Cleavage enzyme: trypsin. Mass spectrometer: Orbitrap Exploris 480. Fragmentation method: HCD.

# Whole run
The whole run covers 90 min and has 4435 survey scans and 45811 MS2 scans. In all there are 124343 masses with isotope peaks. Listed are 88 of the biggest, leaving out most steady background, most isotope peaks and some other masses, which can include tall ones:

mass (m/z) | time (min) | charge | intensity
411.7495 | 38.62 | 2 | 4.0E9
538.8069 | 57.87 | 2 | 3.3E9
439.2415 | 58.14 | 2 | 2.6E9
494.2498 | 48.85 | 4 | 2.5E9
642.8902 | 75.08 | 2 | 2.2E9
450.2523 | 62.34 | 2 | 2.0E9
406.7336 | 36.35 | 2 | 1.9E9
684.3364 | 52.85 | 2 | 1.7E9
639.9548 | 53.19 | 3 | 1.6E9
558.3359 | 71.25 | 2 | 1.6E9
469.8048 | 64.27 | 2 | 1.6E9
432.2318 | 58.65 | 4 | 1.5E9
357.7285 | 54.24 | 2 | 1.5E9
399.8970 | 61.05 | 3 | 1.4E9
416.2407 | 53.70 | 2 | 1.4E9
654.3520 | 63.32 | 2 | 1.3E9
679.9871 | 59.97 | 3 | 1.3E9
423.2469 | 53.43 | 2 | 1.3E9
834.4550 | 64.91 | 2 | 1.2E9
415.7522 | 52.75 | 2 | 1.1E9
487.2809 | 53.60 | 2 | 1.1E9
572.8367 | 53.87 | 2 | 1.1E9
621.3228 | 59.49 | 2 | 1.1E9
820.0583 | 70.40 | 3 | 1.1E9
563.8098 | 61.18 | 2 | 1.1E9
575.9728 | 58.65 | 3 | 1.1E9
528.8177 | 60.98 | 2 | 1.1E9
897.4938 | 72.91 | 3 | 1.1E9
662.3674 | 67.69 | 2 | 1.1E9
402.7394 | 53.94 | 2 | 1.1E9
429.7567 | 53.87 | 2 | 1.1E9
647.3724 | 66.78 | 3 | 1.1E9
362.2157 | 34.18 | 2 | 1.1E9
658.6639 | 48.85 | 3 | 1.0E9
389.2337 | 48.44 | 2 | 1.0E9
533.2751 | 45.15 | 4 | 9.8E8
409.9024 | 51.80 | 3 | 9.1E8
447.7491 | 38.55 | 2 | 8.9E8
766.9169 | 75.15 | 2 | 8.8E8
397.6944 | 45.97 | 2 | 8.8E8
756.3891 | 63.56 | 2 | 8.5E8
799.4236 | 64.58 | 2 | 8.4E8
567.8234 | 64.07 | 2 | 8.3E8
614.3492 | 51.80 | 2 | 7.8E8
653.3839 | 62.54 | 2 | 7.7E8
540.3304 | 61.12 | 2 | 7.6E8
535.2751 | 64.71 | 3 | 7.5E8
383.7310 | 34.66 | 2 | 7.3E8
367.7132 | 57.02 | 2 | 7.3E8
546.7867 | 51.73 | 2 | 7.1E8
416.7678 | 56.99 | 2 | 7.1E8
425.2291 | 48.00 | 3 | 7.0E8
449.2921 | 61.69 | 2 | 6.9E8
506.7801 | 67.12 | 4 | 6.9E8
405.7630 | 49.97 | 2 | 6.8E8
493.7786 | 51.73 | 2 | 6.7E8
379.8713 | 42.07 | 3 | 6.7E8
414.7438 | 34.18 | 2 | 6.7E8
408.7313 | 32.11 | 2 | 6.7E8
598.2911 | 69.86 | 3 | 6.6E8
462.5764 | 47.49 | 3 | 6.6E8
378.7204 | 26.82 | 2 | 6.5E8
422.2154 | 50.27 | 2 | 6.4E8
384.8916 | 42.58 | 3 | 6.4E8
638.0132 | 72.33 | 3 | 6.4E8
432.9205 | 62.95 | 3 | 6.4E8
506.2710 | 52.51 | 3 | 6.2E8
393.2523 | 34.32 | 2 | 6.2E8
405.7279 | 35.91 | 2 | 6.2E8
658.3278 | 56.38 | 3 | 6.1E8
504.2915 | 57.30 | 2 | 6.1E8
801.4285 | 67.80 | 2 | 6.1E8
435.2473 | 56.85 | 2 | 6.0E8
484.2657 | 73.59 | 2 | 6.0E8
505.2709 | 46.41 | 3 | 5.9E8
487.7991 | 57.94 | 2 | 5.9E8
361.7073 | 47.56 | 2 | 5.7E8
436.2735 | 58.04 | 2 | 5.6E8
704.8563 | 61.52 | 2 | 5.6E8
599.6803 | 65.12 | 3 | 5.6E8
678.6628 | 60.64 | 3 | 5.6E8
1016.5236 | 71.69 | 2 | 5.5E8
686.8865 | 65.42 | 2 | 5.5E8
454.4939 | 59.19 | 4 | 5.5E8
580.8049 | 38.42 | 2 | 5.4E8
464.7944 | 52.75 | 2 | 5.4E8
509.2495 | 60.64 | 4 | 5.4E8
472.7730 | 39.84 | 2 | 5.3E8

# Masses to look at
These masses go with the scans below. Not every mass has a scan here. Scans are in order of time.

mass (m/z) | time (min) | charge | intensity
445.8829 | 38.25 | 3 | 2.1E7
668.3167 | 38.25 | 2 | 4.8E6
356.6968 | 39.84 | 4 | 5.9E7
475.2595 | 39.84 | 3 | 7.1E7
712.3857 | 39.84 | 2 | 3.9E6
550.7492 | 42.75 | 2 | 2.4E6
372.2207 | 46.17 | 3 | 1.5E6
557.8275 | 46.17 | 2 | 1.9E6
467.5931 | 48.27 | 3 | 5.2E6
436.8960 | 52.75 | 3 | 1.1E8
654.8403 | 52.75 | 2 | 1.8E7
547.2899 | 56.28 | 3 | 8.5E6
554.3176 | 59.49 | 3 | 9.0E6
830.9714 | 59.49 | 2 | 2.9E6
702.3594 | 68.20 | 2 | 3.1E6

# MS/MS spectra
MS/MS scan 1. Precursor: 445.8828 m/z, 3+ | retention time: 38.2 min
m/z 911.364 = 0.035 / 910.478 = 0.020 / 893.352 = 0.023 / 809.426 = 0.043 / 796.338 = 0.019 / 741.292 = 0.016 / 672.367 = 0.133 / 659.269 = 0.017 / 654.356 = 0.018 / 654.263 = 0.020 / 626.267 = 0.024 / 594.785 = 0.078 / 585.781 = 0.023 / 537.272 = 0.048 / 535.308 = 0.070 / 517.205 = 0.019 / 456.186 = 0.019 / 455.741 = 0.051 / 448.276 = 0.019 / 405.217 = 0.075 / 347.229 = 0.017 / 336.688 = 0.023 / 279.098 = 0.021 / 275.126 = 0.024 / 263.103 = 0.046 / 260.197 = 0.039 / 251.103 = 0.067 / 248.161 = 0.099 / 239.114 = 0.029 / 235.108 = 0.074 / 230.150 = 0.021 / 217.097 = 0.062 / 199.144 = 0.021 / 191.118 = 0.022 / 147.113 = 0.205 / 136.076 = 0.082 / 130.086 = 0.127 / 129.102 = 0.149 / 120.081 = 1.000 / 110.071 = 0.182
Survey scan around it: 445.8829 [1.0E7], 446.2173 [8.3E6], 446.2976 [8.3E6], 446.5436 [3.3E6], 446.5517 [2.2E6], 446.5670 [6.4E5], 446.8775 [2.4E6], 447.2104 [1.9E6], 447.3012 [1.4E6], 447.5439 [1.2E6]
ID: FDYTHHSSTIK [almost certain, 99%]
Peak identities: 147.113 -> y1 +K, 260.197 -> y2 +I, 448.276 -> y4 +ST, 535.308 -> y5 +S, 672.367 -> y6 +H, 336.688 -> y6++, 809.426 -> y7 +H, 405.217 -> y7++, 910.478 -> y8 +T, 455.741 -> y8++, 537.272 -> y9++ +Y, 594.785 -> y10++ +D, 263.103 -> b2 +FD, 129.102 -> y1-H2O, 130.086 -> y1-NH3, 654.356 -> y6-H2O, 585.781 -> y10-H2O++, 235.108 -> a2, 239.114 -> internal TH, 251.103 -> internal DY-CO, 275.126 -> internal HH, 279.098 -> internal DY, 517.205 -> internal DYTH, 110.071 -> immonium H, 120.081 -> immonium F, 136.076 -> immonium Y

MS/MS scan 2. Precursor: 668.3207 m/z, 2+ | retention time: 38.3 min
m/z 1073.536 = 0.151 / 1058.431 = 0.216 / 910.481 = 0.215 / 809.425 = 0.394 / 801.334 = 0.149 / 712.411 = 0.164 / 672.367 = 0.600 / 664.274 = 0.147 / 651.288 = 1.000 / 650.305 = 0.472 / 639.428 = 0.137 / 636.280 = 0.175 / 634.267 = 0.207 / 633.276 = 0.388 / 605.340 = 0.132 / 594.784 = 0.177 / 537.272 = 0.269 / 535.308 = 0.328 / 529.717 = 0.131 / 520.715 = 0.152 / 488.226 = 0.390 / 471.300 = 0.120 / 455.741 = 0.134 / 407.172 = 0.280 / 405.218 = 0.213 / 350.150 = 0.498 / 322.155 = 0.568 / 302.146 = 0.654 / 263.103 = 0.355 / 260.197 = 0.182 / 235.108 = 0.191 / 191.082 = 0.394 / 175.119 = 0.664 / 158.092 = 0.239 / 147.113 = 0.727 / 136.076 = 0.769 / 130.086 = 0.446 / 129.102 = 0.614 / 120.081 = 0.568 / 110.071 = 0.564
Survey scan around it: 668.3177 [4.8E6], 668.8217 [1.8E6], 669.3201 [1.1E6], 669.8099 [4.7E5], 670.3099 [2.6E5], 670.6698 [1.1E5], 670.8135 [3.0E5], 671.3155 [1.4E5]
The same neutral mass as scan 1, in a different charge state and at about the same time. Recurring here: that scan's y5, y6, y7, y7++, y8, y8++, y9++ and y10++.
ID: FDYTHHSSTIK [almost certain, 99%]
Peak identities: 147.113 -> y1 +K, 260.197 -> y2 +I, 535.308 -> y5 +SST, 672.367 -> y6 +H, 809.425 -> y7 +H, 405.218 -> y7++, 910.481 -> y8 +T, 455.741 -> y8++, 1073.536 -> y9 +Y, 537.272 -> y9++, 594.784 -> y10++ +D, 263.103 -> b2 +FD, 664.274 -> b5 +YTH, 801.334 -> b6 +H, 129.102 -> y1-H2O, 130.086 -> y1-NH3, 1058.431 -> b9-H2O, 529.717 -> b9-H2O++, 235.108 -> a2, 636.280 -> a5, 110.071 -> immonium H, 120.081 -> immonium F, 136.076 -> immonium Y

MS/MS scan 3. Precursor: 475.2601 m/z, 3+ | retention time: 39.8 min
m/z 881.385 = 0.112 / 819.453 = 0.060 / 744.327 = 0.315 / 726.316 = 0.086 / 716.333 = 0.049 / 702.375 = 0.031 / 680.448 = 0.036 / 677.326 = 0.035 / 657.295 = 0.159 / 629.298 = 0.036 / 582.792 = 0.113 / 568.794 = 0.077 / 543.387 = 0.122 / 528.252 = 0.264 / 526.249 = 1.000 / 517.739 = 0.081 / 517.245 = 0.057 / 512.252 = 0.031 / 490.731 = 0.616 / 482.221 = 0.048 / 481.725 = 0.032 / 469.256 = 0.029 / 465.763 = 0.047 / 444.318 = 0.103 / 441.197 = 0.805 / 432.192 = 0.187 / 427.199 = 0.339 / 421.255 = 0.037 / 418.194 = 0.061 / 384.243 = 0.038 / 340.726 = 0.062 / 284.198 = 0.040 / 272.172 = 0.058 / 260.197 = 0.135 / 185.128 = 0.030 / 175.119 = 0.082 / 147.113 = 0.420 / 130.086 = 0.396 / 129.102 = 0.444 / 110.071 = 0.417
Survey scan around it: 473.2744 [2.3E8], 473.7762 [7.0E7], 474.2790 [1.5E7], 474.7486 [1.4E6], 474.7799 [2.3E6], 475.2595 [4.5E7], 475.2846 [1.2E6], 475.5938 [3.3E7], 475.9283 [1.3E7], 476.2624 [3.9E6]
ID: RQQDESHVAILK [almost certain, 99%]
Peak identities: 147.113 -> y1 +K, 260.197 -> y2 +L, 444.318 -> y4 +AI, 543.387 -> y5 +V, 680.448 -> y6 +H, 340.726 -> y6++, 384.243 -> y7++ +S, 528.252 -> b4, 657.295 -> b5 +E, 744.327 -> b6 +S, 881.385 -> b7 +H, 441.197 -> b7++, 490.731 -> b8++ +V, 526.249 -> b9++ +A, 582.792 -> b10++ +I, 129.102 -> y1-H2O, 130.086 -> y1-NH3, 726.316 -> b6-H2O, 432.192 -> b7-H2O++, 481.725 -> b8-H2O++, 482.221 -> b8-NH3++, 517.245 -> b9-H2O++, 517.739 -> b9-NH3++, 629.298 -> a5, 716.333 -> a6, 469.256 -> precursor-H2O+++, 185.128 -> internal AI, 284.198 -> internal VAI, 421.255 -> internal HVAI, 110.071 -> immonium H

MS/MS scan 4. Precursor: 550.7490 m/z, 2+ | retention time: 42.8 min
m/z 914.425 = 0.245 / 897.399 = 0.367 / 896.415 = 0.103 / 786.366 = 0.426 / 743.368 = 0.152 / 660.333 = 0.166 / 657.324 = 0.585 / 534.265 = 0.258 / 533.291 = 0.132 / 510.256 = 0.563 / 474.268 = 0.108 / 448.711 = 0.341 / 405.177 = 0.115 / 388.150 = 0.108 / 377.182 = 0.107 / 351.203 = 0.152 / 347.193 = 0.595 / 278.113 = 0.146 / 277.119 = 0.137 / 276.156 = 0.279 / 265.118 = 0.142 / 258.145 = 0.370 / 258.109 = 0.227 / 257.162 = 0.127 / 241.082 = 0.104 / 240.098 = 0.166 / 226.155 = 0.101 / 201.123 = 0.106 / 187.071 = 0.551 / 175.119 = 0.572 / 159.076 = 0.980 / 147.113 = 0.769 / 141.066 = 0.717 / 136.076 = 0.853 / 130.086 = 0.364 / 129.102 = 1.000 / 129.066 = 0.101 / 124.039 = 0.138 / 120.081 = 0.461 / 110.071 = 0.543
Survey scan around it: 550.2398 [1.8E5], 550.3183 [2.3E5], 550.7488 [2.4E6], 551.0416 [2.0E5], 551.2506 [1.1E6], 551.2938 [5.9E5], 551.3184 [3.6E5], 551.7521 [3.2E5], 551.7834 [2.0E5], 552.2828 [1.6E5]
ID: GEQEFYAEK [almost certain, 99%]
Peak identities: 147.113 -> y1 +K, 276.156 -> y2 +E, 347.193 -> y3 +A, 510.256 -> y4 +Y, 657.324 -> y5 +F, 786.366 -> y6 +E, 914.425 -> y7 +Q, 187.071 -> b2 +GE, 129.102 -> y1-H2O, 130.086 -> y1-NH3, 258.145 -> y2-H2O, 896.415 -> y7-H2O, 897.399 -> y7-NH3, 448.711 -> y7-H2O++, 159.076 -> a2, 240.098 -> internal EQ-H2O, 258.109 -> internal EQ, 277.119 -> internal EF, 405.177 -> internal QEF, 120.081 -> immonium F, 136.076 -> immonium Y

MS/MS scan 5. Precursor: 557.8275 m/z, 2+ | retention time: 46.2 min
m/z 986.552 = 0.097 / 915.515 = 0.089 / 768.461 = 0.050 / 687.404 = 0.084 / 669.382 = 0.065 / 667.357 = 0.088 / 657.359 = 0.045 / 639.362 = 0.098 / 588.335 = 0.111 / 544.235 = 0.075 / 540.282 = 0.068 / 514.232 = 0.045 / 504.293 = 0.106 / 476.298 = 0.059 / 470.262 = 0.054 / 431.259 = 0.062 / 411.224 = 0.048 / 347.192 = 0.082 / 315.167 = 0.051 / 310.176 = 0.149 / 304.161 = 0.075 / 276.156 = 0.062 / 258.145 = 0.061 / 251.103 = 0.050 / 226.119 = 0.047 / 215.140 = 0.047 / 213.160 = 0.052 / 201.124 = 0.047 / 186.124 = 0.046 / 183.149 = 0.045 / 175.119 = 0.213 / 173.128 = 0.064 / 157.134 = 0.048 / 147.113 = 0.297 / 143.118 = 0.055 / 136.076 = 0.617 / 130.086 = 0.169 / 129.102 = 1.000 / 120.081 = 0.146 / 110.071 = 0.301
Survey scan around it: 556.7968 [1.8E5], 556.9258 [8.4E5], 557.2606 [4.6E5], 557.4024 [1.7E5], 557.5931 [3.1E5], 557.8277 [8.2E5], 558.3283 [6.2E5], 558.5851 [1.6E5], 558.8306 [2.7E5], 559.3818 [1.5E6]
ID: KADLVAAVAEK [almost certain, 99%]
Peak identities: 147.113 -> y1 +K, 276.156 -> y2 +E, 347.192 -> y3 +A, 588.335 -> y6 +AAV, 687.404 -> y7 +V, 915.515 -> y9 +DL, 986.552 -> y10 +A, 315.167 -> b3 +KAD, 768.461 -> b8, 129.102 -> y1-H2O, 130.086 -> y1-NH3, 258.145 -> y2-H2O, 411.224 -> b4-NH3

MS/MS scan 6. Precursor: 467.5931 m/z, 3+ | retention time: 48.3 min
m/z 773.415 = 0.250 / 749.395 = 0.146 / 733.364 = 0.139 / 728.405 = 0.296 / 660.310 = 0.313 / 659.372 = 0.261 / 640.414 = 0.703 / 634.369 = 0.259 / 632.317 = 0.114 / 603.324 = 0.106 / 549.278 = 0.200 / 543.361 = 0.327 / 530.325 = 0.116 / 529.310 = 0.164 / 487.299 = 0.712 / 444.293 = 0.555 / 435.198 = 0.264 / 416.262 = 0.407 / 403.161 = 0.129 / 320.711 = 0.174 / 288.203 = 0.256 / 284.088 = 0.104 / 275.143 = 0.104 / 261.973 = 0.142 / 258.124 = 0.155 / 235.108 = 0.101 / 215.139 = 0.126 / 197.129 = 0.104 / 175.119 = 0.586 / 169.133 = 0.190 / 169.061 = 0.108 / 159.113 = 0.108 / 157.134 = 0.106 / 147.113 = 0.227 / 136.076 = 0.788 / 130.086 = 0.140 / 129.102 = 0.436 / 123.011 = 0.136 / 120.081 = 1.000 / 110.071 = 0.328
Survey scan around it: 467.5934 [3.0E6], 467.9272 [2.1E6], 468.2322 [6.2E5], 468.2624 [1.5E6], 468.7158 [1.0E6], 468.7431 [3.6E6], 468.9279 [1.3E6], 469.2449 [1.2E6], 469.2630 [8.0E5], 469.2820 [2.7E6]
ID: YRDPQTPVGIVR [almost certain, 99%]
Peak identities: 175.119 -> y1 +R, 444.293 -> y4 +GIV, 543.361 -> y5 +V, 640.414 -> y6 +P, 320.711 -> y6++, 435.198 -> b3 +YRD, 660.310 -> b5 +PQ, 632.317 -> a5, 136.076 -> immonium Y

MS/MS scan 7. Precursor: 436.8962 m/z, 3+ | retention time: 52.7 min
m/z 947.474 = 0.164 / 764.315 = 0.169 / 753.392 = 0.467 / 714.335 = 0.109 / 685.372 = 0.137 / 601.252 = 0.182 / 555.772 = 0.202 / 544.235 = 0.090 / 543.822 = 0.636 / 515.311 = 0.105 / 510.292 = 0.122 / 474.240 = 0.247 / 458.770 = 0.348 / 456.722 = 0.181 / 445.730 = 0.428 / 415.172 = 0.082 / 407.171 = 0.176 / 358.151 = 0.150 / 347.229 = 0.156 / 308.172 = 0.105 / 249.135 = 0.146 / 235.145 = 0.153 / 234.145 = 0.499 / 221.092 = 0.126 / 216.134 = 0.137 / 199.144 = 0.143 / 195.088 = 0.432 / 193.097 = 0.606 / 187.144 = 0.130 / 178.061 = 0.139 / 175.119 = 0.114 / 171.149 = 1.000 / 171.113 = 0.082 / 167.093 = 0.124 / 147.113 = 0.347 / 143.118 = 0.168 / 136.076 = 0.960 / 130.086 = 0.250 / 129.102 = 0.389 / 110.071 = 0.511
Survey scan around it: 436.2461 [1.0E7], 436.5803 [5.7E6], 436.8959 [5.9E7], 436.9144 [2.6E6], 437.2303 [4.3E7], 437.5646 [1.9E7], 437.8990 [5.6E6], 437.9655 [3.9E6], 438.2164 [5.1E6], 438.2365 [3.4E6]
ID: VVYGHGWYLSK [almost certain, 99%]
Peak identities: 147.113 -> y1 +K, 234.145 -> y2 +S, 347.229 -> y3 +L, 510.292 -> y4 +Y, 753.392 -> y6 +GW, 445.730 -> y7++ +H, 947.474 -> y8 +G, 474.240 -> y8++, 555.772 -> y9++ +Y, 199.144 -> b2 +VV, 129.102 -> y1-H2O, 130.086 -> y1-NH3, 216.134 -> y2-H2O, 171.149 -> a2, 167.093 -> internal GH-CO, 193.097 -> internal YG-CO, 195.088 -> internal GH, 221.092 -> internal YG, 358.151 -> internal YGH, 407.171 -> internal GWY, 415.172 -> internal YGHG, 110.071 -> immonium H, 136.076 -> immonium Y

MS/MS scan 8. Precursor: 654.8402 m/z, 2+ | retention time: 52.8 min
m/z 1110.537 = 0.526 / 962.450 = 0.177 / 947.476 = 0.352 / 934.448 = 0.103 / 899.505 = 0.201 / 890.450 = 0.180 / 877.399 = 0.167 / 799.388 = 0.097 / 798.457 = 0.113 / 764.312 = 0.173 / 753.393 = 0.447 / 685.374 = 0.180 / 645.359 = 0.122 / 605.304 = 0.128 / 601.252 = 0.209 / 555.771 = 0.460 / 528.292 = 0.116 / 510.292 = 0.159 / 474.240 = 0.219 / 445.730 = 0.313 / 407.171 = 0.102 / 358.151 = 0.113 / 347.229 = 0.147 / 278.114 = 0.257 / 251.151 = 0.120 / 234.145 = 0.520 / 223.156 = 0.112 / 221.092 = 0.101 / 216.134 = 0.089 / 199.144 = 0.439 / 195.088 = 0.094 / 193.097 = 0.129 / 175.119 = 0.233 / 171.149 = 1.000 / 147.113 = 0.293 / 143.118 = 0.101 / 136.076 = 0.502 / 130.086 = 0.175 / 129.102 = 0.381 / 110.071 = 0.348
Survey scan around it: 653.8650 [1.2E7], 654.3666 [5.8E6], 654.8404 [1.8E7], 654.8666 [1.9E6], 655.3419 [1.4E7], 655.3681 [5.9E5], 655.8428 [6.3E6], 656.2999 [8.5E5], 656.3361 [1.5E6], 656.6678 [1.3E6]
The same neutral mass as scan 7, at another charge and at about the same time. The peaks in common include that scan's y2, y3, y4, y6, y7++, y8, y8++ and y9++.
ID: VVYGHGWYLSK [almost certain, 99%]
Peak identities: 147.113 -> y1 +K, 234.145 -> y2 +S, 347.229 -> y3 +L, 510.292 -> y4 +Y, 753.393 -> y6 +GW, 890.450 -> y7 +H, 445.730 -> y7++, 947.476 -> y8 +G, 474.240 -> y8++, 1110.537 -> y9 +Y, 555.771 -> y9++, 605.304 -> y10++ +V, 199.144 -> b2 +VV, 799.388 -> b7, 962.450 -> b8 +Y, 129.102 -> y1-H2O, 130.086 -> y1-NH3, 216.134 -> y2-H2O, 171.149 -> a2, 193.097 -> internal YG-CO, 195.088 -> internal GH, 221.092 -> internal YG, 358.151 -> internal YGH, 407.171 -> internal GWY, 110.071 -> immonium H, 136.076 -> immonium Y

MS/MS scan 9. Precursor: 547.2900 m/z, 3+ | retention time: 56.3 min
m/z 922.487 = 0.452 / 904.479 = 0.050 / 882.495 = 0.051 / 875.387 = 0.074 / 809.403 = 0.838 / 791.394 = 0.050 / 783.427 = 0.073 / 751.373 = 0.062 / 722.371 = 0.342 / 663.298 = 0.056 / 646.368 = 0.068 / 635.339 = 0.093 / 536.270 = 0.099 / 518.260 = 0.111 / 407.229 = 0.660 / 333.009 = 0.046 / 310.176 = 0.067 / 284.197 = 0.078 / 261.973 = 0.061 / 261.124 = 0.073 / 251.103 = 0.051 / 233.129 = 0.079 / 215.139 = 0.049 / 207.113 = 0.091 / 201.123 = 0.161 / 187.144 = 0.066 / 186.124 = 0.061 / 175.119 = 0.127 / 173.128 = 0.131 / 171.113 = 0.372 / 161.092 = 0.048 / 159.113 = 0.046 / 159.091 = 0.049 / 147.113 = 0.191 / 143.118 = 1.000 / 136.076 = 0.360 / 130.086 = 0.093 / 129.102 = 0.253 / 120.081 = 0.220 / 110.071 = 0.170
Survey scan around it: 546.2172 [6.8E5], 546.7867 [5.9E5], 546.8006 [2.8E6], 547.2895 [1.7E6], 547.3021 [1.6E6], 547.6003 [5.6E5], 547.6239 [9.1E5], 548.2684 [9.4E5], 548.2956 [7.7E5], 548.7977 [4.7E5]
ID: TSVNEQVVHGFPGLR [more likely than not, 75%]; else anything else [less likely, 25%]
Peak identities: 175.119 -> y1 +R, 646.368 -> y6, 783.427 -> y7 +H, 882.495 -> y8 +V, 161.092 -> a2, 110.071 -> immonium H, 120.081 -> immonium F

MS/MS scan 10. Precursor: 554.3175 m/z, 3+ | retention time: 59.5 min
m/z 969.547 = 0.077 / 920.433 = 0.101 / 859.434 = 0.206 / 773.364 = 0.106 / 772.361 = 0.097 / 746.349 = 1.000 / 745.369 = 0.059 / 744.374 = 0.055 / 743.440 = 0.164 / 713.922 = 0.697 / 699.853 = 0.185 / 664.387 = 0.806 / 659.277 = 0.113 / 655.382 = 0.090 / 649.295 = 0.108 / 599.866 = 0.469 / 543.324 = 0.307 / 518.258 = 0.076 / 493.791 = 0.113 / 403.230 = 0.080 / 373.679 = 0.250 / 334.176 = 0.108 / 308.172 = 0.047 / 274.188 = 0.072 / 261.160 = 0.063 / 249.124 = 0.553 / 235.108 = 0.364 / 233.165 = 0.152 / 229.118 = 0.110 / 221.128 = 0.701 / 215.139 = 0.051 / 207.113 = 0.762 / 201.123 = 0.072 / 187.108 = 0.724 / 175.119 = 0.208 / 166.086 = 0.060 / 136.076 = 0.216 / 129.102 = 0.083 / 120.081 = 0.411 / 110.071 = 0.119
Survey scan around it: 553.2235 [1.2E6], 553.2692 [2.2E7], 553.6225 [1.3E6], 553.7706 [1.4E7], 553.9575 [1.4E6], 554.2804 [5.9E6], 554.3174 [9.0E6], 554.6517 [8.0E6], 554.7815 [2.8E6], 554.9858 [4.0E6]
ID: SFVEIVSRPSLATVR [almost certain, 99%]
Peak identities: 175.119 -> y1 +R, 274.188 -> y2 +V, 743.440 -> y7, 493.791 -> y9++ +SR, 543.324 -> y10++ +V, 599.866 -> y11++ +I, 664.387 -> y12++ +E, 713.922 -> y13++ +V, 235.108 -> b2 +SF, 334.176 -> b3 +V, 969.547 -> y9-NH3, 655.382 -> y12-H2O++, 207.113 -> a2, 187.108 -> internal VS, 201.123 -> internal SL, 229.118 -> internal VE, 120.081 -> immonium F

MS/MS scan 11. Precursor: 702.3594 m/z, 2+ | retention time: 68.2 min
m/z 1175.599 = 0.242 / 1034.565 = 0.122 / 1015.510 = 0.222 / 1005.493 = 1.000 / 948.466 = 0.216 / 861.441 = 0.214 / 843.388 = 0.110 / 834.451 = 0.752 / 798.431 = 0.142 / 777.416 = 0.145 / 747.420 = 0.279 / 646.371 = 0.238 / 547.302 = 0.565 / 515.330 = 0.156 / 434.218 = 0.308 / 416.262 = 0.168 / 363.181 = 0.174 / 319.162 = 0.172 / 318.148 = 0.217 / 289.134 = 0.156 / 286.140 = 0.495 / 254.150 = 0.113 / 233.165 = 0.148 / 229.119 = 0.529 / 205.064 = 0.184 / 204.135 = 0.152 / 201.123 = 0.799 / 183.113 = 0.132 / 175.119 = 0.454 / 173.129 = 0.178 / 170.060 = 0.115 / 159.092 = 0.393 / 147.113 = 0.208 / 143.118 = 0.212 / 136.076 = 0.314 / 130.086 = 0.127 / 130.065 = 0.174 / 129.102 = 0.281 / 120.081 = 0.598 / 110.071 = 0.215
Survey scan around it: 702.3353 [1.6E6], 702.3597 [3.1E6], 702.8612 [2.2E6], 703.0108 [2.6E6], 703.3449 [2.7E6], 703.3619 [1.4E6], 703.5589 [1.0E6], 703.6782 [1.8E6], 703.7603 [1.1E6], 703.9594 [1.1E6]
ID: DLGLGSC(cam)WVQIR [almost certain, 99%]
Peak identities: 175.119 -> y1 +R, 416.262 -> y3 +QI, 515.330 -> y4 +V, 861.441 -> y6 +C(cam)W, 948.466 -> y7 +S, 1005.493 -> y8 +G, 1175.599 -> y10 +GL, 229.119 -> b2 +DL, 286.140 -> b3 +G, 201.123 -> a2, 159.092 -> immonium W

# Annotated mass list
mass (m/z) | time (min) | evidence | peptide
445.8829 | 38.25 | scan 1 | FDYTHHSSTIK
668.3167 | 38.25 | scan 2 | FDYTHHSSTIK
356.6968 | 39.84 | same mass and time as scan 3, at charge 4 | RQQDESHVAILK
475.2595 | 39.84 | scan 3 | RQQDESHVAILK
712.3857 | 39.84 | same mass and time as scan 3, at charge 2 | RQQDESHVAILK
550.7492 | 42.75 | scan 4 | GEQEFYAEK
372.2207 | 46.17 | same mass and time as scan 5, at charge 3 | KADLVAAVAEK
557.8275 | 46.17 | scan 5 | KADLVAAVAEK
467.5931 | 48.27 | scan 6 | YRDPQTPVGIVR
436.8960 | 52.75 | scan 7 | VVYGHGWYLSK
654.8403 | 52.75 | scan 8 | VVYGHGWYLSK
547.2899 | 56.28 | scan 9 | TSVNEQVVHGFPGLR (uncertain)
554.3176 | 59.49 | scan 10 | SFVEIVSRPSLATVR
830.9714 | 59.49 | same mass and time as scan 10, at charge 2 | SFVEIVSRPSLATVR
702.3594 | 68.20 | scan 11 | DLGLGSC(cam)WVQIR